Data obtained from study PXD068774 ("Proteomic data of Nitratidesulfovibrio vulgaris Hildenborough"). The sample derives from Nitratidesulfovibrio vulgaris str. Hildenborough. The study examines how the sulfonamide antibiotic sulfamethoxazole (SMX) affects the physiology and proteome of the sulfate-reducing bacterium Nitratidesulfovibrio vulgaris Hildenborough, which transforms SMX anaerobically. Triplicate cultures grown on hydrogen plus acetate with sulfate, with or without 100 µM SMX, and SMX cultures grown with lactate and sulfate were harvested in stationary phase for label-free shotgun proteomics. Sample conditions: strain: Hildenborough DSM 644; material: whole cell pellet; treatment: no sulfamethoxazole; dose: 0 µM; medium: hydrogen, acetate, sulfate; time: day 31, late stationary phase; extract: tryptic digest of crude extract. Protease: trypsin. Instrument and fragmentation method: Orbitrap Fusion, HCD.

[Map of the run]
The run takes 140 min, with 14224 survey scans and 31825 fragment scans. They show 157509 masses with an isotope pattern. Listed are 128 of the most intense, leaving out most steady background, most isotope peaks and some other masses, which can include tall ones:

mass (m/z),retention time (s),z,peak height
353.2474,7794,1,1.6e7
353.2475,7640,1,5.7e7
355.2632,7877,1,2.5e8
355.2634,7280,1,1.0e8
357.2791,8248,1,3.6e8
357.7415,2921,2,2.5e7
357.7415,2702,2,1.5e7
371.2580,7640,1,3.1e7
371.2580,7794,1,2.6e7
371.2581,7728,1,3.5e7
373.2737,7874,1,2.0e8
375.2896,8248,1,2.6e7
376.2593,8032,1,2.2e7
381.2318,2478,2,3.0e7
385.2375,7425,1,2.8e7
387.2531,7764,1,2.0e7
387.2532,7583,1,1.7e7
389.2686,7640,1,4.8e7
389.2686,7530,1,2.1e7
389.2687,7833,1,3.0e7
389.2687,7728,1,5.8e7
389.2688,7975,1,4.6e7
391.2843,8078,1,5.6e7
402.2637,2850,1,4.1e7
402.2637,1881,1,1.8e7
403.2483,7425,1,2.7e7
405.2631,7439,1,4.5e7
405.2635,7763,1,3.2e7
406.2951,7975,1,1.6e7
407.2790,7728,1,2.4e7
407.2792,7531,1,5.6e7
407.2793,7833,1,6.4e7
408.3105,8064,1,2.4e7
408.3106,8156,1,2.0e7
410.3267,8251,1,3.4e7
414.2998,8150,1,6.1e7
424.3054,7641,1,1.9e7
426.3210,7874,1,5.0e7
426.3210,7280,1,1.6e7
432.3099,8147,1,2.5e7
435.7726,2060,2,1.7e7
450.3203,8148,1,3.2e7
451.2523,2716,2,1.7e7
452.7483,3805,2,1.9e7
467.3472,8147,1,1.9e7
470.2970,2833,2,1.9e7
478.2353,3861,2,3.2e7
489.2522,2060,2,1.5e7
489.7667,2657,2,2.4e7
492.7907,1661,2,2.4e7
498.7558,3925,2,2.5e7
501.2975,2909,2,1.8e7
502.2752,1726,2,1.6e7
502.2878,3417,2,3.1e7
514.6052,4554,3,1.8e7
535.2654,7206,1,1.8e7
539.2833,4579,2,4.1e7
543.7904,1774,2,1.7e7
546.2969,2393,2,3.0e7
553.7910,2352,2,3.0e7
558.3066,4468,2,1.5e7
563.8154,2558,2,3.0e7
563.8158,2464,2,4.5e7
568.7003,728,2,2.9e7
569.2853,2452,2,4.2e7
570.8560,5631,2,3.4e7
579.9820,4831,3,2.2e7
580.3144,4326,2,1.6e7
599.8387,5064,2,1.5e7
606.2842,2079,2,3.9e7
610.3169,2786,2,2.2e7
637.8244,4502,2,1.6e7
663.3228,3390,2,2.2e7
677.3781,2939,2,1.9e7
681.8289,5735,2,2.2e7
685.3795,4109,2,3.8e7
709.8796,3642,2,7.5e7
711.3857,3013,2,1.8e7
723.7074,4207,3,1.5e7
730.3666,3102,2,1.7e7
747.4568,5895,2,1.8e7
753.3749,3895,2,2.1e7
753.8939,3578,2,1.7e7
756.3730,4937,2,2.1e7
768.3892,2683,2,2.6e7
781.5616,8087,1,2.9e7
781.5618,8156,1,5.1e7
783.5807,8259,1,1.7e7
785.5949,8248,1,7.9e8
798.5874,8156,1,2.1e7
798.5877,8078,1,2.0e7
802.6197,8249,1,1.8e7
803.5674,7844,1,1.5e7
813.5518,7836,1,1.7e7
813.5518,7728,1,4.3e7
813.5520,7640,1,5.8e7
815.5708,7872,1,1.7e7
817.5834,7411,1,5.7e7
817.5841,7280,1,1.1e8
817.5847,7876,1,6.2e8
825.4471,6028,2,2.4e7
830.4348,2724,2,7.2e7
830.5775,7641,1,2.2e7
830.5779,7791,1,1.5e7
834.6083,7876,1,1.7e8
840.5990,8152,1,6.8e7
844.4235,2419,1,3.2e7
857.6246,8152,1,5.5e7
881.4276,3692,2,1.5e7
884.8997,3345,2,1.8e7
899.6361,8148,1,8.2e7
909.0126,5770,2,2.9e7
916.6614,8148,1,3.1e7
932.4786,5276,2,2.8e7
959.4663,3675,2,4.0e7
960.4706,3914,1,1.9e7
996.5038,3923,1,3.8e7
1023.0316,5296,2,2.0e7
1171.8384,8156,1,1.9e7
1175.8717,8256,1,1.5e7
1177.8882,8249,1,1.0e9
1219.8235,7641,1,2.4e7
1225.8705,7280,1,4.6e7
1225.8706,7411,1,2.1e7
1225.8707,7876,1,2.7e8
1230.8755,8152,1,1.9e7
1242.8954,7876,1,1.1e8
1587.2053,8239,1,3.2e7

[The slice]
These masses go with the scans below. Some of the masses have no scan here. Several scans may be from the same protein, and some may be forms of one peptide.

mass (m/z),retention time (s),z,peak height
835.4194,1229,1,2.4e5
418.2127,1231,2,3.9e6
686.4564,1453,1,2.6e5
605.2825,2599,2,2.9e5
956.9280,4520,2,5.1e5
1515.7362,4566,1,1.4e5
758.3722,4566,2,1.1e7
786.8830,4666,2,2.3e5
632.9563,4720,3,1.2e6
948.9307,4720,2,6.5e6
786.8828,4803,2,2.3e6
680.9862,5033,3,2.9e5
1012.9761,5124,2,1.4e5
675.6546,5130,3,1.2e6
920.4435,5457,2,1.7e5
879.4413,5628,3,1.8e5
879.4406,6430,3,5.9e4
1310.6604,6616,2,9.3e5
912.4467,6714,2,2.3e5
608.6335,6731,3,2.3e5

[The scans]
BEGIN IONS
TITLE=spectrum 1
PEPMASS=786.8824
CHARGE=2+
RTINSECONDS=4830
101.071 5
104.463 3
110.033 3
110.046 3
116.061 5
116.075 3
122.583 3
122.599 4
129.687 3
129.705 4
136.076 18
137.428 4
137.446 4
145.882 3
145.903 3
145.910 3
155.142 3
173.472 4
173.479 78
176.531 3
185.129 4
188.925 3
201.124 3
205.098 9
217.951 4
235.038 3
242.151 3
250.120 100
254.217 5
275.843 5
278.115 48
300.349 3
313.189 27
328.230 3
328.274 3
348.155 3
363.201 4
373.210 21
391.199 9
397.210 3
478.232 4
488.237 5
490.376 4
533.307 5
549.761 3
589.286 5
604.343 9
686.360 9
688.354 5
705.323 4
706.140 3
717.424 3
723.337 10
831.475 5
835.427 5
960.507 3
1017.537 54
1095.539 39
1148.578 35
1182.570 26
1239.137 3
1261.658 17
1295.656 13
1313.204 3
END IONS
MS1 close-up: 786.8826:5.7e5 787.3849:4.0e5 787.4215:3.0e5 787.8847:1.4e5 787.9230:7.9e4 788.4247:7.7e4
Ions assigned: 136.076 = immonium Y; 201.124 = int(LS); 250.120 = a2; 278.115 = b2; 348.155 = int(SPY); 363.201 = a3; 373.210 = y3; 391.199 = b3; 478.232 = b4; 488.237 = y4; 589.286 = y5; 688.354 = y6; 723.337 = int(PYFVTD); 835.427 = y7; 1095.539 = y9; 1182.570 = y10; 1295.656 = y11
Potential peptides:
  [+57.0215]-GYLSPYFVTDPEK - 0.70
  anything else - 0.30

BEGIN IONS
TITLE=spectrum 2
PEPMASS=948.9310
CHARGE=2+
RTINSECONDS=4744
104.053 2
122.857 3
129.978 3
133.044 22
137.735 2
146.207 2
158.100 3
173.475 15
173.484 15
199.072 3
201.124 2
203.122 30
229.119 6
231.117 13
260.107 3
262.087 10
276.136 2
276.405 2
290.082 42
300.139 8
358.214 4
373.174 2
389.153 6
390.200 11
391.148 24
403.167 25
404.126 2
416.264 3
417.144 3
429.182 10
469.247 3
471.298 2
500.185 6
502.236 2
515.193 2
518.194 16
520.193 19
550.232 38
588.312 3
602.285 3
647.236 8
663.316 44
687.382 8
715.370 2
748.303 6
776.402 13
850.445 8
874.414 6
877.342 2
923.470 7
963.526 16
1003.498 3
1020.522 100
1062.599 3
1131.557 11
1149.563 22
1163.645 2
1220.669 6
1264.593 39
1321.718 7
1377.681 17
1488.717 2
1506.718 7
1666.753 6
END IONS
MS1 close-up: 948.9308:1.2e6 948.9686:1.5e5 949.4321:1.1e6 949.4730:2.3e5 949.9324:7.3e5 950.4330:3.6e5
Ions assigned: 104.053 = immonium M; 133.044 = immonium C(cam); 203.122 = a2; 231.117 = b2; 260.107 = int(VC[+57.0215]); 262.087 = int(C[+57.0215]E-CO); 290.082 = int(C[+57.0215]E); 358.214 = int(PFI); 373.174 = y3-NH3; 389.153 = int(VC[+57.0215]E); 390.200 = y3; 391.148 = b3; 403.167 = int(C[+57.0215]EL); 404.126 = int(C[+57.0215]NE); 471.298 = int(PFIL); 502.236 = int(VC[+57.0215]EL); 518.194 = int(C[+57.0215]ELD); 520.193 = b4; 550.232 = y4; 663.316 = y5; 748.303 = b6; 776.402 = y6; 874.414 = y14-H2O++; 877.342 = b7; 923.470 = y7; 1003.498 = y8-NH3; 1020.522 = y8; 1131.557 = y9-H2O; 1149.563 = y9; 1264.593 = y10; 1377.681 = y11; 1488.717 = y12-H2O; 1506.718 = y12; 1666.753 = y13
Potential peptides:
  MVC[+57.0215]ELDEPFILC[+57.0215]NEK - 0.99
Apparently also in the isolation window: VEMSETGTVLYVGDGIAR (2+), giving 229.119 = b2; 416.264 = y4; 588.312 = y6; 687.382 = y7; 850.445 = y8; 963.526 = y9; 1062.599 = y10; 1163.645 = y11; 1220.669 = y12; 1321.718 = y13

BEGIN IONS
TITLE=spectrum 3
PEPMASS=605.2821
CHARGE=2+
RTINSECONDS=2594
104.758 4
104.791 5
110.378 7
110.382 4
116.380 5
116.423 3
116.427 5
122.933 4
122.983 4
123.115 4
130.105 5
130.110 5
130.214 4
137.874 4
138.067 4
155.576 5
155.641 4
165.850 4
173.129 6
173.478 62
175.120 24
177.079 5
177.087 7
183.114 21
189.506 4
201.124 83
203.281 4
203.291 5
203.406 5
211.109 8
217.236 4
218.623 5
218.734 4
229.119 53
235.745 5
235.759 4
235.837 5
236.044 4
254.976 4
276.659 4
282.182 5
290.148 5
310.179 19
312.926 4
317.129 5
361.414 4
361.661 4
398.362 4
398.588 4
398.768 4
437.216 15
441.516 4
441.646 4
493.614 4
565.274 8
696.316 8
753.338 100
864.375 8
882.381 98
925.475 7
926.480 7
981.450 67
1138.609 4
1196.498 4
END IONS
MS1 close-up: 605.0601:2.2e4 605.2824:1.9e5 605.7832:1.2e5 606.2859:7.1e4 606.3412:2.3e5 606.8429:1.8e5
Ions assigned: 175.120 = y1; 201.124 = a2; 211.109 = b2-H2O; 229.119 = b2; 290.148 = y2; 310.179 = b3-H2O; 317.129 = int(GMQ); 437.216 = y3; 565.274 = y4; 696.316 = y5; 753.338 = y6; 864.375 = y7-H2O; 882.381 = y7; 981.450 = y8
Potential peptides:
  EVVEGMQFDR - 0.99

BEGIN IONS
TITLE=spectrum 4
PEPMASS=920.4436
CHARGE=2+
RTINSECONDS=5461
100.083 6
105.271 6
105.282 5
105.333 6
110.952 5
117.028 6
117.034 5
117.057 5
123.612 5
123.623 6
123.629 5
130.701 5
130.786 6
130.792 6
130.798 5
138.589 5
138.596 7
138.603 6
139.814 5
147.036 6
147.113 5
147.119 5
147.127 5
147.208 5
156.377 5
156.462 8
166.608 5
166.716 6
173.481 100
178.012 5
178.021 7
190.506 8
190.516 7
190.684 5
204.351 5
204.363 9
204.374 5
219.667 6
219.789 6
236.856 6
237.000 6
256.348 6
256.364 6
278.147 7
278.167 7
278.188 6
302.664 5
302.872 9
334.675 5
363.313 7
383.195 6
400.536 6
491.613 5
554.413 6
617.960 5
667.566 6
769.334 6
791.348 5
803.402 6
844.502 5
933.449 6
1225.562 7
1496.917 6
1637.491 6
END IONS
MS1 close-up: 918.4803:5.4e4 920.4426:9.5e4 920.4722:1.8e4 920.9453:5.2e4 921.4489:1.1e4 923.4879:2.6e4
Ions assigned: 383.195 = b4-H2O; 769.334 = y6; 933.449 = y8-CH4SO; 1225.562 = y10
Potential peptides:
  GLETTLEVVEGM[+15.9949]QFDR - 0.60
  anything else - 0.40

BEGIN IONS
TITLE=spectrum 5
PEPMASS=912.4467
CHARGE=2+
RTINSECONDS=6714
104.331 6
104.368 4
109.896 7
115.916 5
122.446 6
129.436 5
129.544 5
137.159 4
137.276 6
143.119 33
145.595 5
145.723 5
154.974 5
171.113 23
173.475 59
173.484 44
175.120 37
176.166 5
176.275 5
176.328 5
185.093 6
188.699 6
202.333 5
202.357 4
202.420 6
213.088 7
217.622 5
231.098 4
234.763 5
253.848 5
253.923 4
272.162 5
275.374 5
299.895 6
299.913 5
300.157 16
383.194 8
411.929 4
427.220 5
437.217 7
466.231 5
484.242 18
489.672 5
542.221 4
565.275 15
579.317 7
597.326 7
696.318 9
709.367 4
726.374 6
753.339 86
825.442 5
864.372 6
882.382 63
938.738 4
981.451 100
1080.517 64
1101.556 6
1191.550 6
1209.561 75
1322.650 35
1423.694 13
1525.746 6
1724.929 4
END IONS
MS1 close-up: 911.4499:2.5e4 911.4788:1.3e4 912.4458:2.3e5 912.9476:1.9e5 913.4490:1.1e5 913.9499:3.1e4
Against scan 3, the neutral mass is about 614.33 Da heavier. The peaks in common include that scan's y1, y3, y4, y5, y6, y7 and y8.
Ions assigned: 143.119 = a2; 171.113 = b2; 175.120 = y1; 213.088 = int(ET-H2O); 231.098 = int(ET); 272.162 = a3; 300.157 = b3; 383.194 = b4-H2O; 437.217 = y3; 484.242 = b5-H2O; 565.275 = y4; 597.326 = b6-H2O; 696.318 = y5; 726.374 = b7-H2O; 753.339 = y6; 825.442 = b8-H2O; 864.372 = y7-H2O; 882.382 = y7; 981.451 = y8; 1080.517 = y9; 1191.550 = y10-H2O; 1209.561 = y10; 1322.650 = y11; 1423.694 = y12
Potential peptides:
  GLETTLEVVEGMQFDR - 0.99

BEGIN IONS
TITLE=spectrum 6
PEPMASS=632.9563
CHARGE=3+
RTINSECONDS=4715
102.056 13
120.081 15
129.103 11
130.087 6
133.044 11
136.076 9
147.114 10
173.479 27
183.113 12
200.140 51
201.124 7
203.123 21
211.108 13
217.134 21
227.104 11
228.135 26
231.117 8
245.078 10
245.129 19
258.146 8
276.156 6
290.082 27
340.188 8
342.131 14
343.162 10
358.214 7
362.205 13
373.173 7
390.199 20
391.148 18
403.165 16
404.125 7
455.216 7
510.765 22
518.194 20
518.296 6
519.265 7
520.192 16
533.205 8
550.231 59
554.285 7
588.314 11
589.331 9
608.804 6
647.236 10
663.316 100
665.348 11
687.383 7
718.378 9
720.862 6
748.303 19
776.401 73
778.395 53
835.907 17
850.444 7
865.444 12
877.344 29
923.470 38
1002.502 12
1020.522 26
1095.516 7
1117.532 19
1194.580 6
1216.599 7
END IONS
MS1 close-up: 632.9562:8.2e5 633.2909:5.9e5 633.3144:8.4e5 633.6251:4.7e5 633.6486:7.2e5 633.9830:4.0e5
Same neutral mass as scan 2, at another charge and at about the same time. Recurring here: that scan's b6, b7, y3, y4, y5, y6, y7 and y8.
Ions assigned: 102.056 = immonium E; 120.081 = immonium F; 129.103 = y1-H2O; 130.087 = y1-NH3; 133.044 = immonium C(cam); 147.114 = y1; 203.123 = a2; 217.134 = int(PF-CO); 227.104 = int(EP); 231.117 = b2; 245.078 = int(DE); 245.129 = int(PF); 258.146 = y2-H2O; 276.156 = y2; 290.082 = int(C[+57.0215]E); 342.131 = int(DEP); 358.214 = int(PFI); 373.173 = y3-NH3; 390.199 = y3; 391.148 = b3; 403.165 = int(C[+57.0215]EL); 404.125 = int(C[+57.0215]NE); 455.216 = int(LDEP); 510.765 = y8++; 518.194 = int(C[+57.0215]ELD); 520.192 = b4; 533.205 = y4-NH3; 550.231 = y4; 663.316 = y5; 748.303 = b6; 776.401 = y6; 877.344 = b7; 923.470 = y7; 1020.522 = y8
Potential peptides:
  MVC[+57.0215]ELDEPFILC[+57.0215]NEK - 0.99
Apparently also in the isolation window: NLDPELVDHFEAGVSQK (3+), giving 228.135 = b2; 343.162 = b3; 362.205 = y3; 518.296 = y5; 589.331 = y6; 718.378 = y7; 865.444 = y8; 1002.502 = y9; 1117.532 = y10; 1216.599 = y11

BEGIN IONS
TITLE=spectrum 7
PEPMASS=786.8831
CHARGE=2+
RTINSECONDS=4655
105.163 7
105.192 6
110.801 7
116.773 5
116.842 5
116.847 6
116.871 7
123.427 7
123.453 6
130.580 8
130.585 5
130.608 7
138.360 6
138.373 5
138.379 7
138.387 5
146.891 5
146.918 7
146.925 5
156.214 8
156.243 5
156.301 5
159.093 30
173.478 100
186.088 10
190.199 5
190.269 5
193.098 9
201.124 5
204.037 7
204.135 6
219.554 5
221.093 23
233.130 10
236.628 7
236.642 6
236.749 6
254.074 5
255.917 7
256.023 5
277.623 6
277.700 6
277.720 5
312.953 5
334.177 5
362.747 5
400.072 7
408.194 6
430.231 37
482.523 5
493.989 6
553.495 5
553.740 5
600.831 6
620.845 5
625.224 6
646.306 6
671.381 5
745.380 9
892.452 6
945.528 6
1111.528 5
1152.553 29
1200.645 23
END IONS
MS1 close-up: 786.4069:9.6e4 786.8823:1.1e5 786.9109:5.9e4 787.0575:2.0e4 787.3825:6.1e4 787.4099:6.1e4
Ions assigned: 193.098 = a2; 204.135 = y1; 221.093 = b2; 334.177 = b3; 408.194 = int(PYF); 430.231 = y3; 646.306 = y5; 745.380 = y6; 892.452 = y7; 1152.553 = y9
Potential peptides:
  GYLSPYFVTDPEK[+57.0215] - 0.40
  GYLSPYFVTDPE[+57.0215]K - 0.30
  anything else - 0.30

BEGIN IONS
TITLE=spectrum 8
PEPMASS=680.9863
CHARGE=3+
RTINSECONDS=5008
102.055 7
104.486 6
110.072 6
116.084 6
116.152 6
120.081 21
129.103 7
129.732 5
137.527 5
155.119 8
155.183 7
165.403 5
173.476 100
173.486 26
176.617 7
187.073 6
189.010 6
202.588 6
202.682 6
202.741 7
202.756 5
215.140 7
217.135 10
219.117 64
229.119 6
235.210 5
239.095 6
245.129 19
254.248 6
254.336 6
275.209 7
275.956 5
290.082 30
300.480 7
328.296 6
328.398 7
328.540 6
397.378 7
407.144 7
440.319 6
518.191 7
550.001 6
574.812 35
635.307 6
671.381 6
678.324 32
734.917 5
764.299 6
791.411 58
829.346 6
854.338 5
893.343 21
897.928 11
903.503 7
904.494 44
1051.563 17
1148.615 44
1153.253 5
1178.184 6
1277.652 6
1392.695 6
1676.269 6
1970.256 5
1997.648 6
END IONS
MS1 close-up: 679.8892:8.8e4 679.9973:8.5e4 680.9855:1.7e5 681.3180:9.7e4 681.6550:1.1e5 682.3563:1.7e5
Ions assigned: 102.055 = immonium E; 120.081 = immonium F; 129.103 = y1-H2O; 217.135 = int(PF-CO); 219.117 = a2; 229.119 = int(LD); 245.129 = int(PF); 275.209 = y2; 290.082 = int(C[+57.0215]E); 407.144 = b3; 518.191 = int(C[+57.0215]ELD); 574.812 = y9++; 678.324 = y5; 764.299 = b6; 791.411 = y6; 829.346 = b7-CH4SO; 893.343 = b7; 897.928 = y14++; 904.494 = y7; 1051.563 = y8; 1148.615 = y9; 1277.652 = y10; 1392.695 = y11
Potential peptides:
  M[+15.9949]VC[+57.0215]ELDEPFILC[+57.0215]NEKK - 0.99

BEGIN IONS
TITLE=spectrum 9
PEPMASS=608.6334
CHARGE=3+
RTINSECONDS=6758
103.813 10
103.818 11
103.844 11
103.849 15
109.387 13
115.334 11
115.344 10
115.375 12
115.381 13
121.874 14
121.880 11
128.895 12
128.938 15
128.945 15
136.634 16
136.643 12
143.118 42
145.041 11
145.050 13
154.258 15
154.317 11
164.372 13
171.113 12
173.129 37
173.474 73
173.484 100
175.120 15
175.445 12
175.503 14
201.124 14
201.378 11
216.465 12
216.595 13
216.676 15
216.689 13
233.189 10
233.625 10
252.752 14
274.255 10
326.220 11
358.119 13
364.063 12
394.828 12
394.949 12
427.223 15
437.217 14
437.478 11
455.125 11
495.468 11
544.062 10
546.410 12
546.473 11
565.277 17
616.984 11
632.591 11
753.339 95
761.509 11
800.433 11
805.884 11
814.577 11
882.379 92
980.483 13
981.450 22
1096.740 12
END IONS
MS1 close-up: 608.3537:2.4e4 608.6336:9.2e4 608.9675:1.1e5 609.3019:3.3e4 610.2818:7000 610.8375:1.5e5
Same neutral mass as scan 5, at another charge. Recurring here: scan 5's b2, y1, y3, y4, y6, y7 and y8.
Ions assigned: 143.118 = a2; 171.113 = b2; 175.120 = y1; 437.217 = y3; 565.277 = y4; 753.339 = y6; 882.379 = y7; 981.450 = y8
Potential peptides:
  GLETTLEVVEGMQFDR - 0.90

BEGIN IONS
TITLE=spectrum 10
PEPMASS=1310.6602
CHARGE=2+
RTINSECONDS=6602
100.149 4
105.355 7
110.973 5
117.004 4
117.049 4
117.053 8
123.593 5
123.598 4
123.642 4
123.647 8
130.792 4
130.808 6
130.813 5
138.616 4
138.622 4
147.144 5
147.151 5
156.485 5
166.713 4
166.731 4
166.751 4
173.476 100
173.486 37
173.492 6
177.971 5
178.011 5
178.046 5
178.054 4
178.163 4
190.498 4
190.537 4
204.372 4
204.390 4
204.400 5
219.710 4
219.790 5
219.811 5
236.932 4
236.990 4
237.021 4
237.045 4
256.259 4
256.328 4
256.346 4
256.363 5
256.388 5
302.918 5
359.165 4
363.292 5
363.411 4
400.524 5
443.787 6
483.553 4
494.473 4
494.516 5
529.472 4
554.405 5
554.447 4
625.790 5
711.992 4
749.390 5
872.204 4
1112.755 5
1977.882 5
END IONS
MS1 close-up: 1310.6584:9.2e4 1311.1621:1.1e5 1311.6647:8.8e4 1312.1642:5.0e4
Ions assigned: 749.390 = y7
Potential peptides:
  EIAQVGTISANSDSTIGNIIAEAMSK - 0.60
  anything else - 0.40

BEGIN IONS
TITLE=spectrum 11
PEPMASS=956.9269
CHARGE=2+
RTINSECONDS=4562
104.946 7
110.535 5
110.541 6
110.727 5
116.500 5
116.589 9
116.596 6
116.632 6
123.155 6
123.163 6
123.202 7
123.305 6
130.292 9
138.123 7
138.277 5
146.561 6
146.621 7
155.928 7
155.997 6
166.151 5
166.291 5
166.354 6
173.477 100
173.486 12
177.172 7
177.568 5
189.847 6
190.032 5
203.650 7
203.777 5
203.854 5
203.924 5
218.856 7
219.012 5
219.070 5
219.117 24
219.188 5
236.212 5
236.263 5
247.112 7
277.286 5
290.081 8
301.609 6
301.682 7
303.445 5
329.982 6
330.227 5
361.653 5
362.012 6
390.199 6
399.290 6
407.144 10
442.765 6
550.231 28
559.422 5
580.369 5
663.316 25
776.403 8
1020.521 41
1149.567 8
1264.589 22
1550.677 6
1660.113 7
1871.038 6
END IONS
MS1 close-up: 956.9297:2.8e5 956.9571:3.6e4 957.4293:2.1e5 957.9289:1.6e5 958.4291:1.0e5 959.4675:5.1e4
Relative to scan 2, this peptide measures about 15.99 Da heavier. Recurring here: that scan's y3, y4, y5, y6, y8, y9 and y10. Shifted by that mass: that scan's b2 to 247.112, b3 to 407.144.
Ions assigned: 219.117 = a2; 247.112 = b2; 390.199 = y3; 407.144 = b3; 550.231 = y4; 663.316 = y5; 776.403 = y6; 1020.521 = y8; 1149.567 = y9; 1264.589 = y10
Potential peptides:
  M[+15.9949]VC[+57.0215]ELDEPFILC[+57.0215]NEK - 0.99

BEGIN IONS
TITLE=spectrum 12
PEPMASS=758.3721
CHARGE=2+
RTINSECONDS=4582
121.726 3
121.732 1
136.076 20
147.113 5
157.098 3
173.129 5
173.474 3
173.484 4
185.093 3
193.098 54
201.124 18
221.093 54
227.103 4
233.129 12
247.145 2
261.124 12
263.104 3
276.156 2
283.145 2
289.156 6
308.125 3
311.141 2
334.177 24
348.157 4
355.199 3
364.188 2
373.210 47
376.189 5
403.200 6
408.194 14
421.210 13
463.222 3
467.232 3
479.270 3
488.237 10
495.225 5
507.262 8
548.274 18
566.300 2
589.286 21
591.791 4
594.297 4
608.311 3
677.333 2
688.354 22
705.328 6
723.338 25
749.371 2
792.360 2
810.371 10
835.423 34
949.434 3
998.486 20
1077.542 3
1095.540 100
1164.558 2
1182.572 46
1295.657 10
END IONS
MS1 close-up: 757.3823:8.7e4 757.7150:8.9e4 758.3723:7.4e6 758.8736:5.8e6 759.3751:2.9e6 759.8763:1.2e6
Ions assigned: 136.076 = immonium Y; 147.113 = y1; 157.098 = int(SP-CO); 173.129 = int(LS-CO); 185.093 = int(SP); 193.098 = a2; 201.124 = int(LS); 221.093 = b2; 227.103 = int(PE); 233.129 = int(PY-CO); 247.145 = int(FV); 261.124 = int(PY); 276.156 = y2; 283.145 = int(YF-CO); 311.141 = int(YF); 334.177 = b3; 348.157 = int(SPY); 355.199 = y3-H2O; 364.188 = int(YLS); 373.210 = y3; 403.200 = b4-H2O; 408.194 = int(PYF); 421.210 = b4; 463.222 = int(FVTD); 488.237 = y4; 495.225 = int(SPYF); 507.262 = int(PYFV); 548.274 = y9++; 589.286 = y5; 591.791 = y10++; 608.311 = int(PYFVT); 688.354 = y6; 723.338 = int(PYFVTD); 749.371 = prec-H2O++; 835.423 = y7; 998.486 = y8; 1095.540 = y9; 1164.558 = y10-H2O; 1182.572 = y10; 1295.657 = y11
Potential peptides:
  GYLSPYFVTDPEK - 0.99

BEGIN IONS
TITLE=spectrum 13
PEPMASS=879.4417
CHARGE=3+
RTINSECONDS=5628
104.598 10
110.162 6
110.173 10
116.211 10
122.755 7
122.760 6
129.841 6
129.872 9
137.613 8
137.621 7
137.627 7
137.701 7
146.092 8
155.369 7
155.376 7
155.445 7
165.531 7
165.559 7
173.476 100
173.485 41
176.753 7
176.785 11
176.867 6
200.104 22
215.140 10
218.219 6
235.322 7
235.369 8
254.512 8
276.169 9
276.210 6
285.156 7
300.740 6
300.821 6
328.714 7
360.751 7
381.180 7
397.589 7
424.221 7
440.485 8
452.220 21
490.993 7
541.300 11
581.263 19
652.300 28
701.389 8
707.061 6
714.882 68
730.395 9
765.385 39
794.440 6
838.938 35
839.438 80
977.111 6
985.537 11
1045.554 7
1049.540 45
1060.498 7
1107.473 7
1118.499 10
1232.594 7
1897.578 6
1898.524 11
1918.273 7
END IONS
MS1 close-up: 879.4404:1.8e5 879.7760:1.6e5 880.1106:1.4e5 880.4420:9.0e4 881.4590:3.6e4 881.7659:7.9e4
Ions assigned: 215.140 = a2; 285.156 = int(QVG); 381.180 = y3; 424.221 = b4-H2O; 452.220 = y4; 541.300 = b5; 581.263 = y5; 652.300 = y6; 701.389 = y7-CH4SO; 765.385 = y7; 794.440 = b8-H2O; 985.537 = y10-CH4SO; 1049.540 = y10
Potential peptides:
  EIAQVGTISANSDSTIGNIIAEAM[+15.9949]SK - 0.90

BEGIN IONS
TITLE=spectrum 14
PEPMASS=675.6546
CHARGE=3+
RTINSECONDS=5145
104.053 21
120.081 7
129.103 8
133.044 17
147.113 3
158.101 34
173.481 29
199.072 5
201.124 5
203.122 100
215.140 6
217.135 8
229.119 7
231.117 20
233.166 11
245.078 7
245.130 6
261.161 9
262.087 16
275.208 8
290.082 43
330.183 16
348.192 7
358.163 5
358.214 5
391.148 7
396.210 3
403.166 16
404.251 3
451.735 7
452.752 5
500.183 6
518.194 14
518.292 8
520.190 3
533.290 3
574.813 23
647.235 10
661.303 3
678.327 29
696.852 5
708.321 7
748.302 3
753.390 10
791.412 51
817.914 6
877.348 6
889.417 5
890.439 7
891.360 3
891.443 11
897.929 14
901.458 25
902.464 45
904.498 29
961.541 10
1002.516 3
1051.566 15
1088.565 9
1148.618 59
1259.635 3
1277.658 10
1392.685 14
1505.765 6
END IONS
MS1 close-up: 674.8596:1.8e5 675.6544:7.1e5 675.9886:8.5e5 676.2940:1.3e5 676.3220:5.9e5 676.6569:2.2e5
Compared with scan 8, the neutral mass is about 16.00 Da lighter. Recurring here: that scan's y6, y7, y8, y9, y9++, y10, y11 and y14++. Shifted by that mass: scan 8's b3 to 391.148, b6 to 748.302, b7 to 877.348.
Ions assigned: 104.053 = immonium M; 120.081 = immonium F; 129.103 = y1-H2O; 133.044 = immonium C(cam); 147.113 = y1; 201.124 = int(LD-CO); 203.122 = a2; 217.135 = int(PF-CO); 229.119 = int(LD); 231.117 = b2; 233.166 = int(FI-CO); 245.078 = int(DE); 245.130 = int(PF); 261.161 = int(FI); 262.087 = int(C[+57.0215]E-CO); 275.208 = y2; 290.082 = int(C[+57.0215]E); 358.163 = int(ELD); 358.214 = int(PFI); 391.148 = b3; 396.210 = y6++; 403.166 = int(C[+57.0215]EL); 404.251 = y3; 452.752 = y7++; 518.194 = int(C[+57.0215]ELD); 518.292 = y4; 520.190 = b4; 574.813 = y9++; 661.303 = y5-NH3; 678.327 = y5; 696.852 = y11++; 748.302 = b6; 753.390 = y12++; 791.412 = y6; 817.914 = y13++; 877.348 = b7; 889.417 = y14-NH3++; 897.929 = y14++; 904.498 = y7; 1051.566 = y8; 1148.618 = y9; 1277.658 = y10; 1392.685 = y11; 1505.765 = y12
Potential peptides:
  MVC[+57.0215]ELDEPFILC[+57.0215]NEKK - 0.99

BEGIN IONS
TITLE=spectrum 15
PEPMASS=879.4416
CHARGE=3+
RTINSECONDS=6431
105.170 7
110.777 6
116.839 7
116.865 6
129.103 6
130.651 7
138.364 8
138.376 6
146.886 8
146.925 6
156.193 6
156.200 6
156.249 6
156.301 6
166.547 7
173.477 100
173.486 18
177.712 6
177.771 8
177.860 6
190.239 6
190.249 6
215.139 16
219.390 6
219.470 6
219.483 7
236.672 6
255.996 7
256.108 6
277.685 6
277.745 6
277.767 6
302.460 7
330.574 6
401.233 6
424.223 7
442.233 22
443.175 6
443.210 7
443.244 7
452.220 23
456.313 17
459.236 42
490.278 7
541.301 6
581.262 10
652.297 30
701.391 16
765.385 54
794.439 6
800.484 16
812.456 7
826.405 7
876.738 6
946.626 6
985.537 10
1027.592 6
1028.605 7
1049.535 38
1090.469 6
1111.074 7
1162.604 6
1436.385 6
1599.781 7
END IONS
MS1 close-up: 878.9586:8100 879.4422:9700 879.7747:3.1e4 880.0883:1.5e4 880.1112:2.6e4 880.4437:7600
Same precursor as scan 13, but 13 min later. The peaks in common include that scan's b5, y4, y5, y6, y7 and y10.
Ions assigned: 129.103 = y1-H2O; 215.139 = a2; 424.223 = b4-H2O; 442.233 = b4; 452.220 = y4; 541.301 = b5; 581.262 = y5; 652.297 = y6; 701.391 = y7-CH4SO; 765.385 = y7; 794.439 = b8-H2O; 812.456 = b8; 985.537 = y10-CH4SO; 1049.535 = y10
Potential peptides:
  EIAQVGTISANSDSTIGNIIAEAM[+15.9949]SK - 0.90

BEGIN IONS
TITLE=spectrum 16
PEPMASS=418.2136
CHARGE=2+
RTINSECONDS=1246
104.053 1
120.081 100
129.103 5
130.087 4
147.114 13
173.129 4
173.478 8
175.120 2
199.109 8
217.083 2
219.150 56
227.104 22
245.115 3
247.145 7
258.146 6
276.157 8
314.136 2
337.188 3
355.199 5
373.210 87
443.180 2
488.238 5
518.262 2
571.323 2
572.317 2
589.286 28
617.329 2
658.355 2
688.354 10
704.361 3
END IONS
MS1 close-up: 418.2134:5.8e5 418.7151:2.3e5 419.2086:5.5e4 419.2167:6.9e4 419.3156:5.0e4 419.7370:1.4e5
Relative to scan 12, this peptide measures about 680.32 Da lighter. Shared peaks include scan 12's y1, y2, y3, y4, y5 and y6.
Ions assigned: 120.081 = immonium F; 129.103 = y1-H2O; 130.087 = y1-NH3; 147.114 = y1; 199.109 = int(PE-CO); 217.083 = int(TD); 219.150 = a2; 227.104 = int(PE); 247.145 = b2; 258.146 = y2-H2O; 276.157 = y2; 314.136 = int(TDP); 355.199 = y3-H2O; 373.210 = y3; 443.180 = int(TDPE); 488.238 = y4; 589.286 = y5; 688.354 = y6
Potential peptides:
  FVTDPEK - 0.99

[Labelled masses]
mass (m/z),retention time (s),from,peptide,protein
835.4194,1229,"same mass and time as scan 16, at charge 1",FVTDPEK,groEL
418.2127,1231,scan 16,FVTDPEK,groEL
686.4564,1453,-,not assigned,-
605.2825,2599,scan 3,EVVEGMQFDR,groEL
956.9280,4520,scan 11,M[+15.9949]VC[+57.0215]ELDEPFILC[+57.0215]NEK,groEL
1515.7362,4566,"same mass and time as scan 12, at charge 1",GYLSPYFVTDPEK,groEL
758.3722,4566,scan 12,GYLSPYFVTDPEK,groEL
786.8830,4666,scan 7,GYLSPYFVTDPEK[+57.0215] (only a guess),"groEL, if the peptide is right"
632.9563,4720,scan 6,MVC[+57.0215]ELDEPFILC[+57.0215]NEK,groEL
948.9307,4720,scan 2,MVC[+57.0215]ELDEPFILC[+57.0215]NEK,groEL
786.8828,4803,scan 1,[+57.0215]-GYLSPYFVTDPEK (uncertain),"groEL, if the peptide is right"
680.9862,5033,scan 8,M[+15.9949]VC[+57.0215]ELDEPFILC[+57.0215]NEKK,groEL
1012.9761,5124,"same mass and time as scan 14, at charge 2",MVC[+57.0215]ELDEPFILC[+57.0215]NEKK,groEL
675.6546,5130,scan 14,MVC[+57.0215]ELDEPFILC[+57.0215]NEKK,groEL
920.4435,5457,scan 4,GLETTLEVVEGM[+15.9949]QFDR (uncertain),"groEL, if the peptide is right"
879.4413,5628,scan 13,EIAQVGTISANSDSTIGNIIAEAM[+15.9949]SK,groEL
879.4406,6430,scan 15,EIAQVGTISANSDSTIGNIIAEAM[+15.9949]SK,groEL
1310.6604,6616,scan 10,EIAQVGTISANSDSTIGNIIAEAMSK (uncertain),"groEL, if the peptide is right"
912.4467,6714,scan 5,GLETTLEVVEGMQFDR,groEL
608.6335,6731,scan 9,GLETTLEVVEGMQFDR,groEL

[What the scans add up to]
- Scans 2, 3, 5, 6, 8, 9, 11, 12, 13, 14, 15 and 16: 7 peptides of Chaperonin GroEL (groEL, Q72AL6). These scans cover residues 143-168 and 182-226 of its 547 residues. Scans 1, 4, 7 and 10 may belong here too.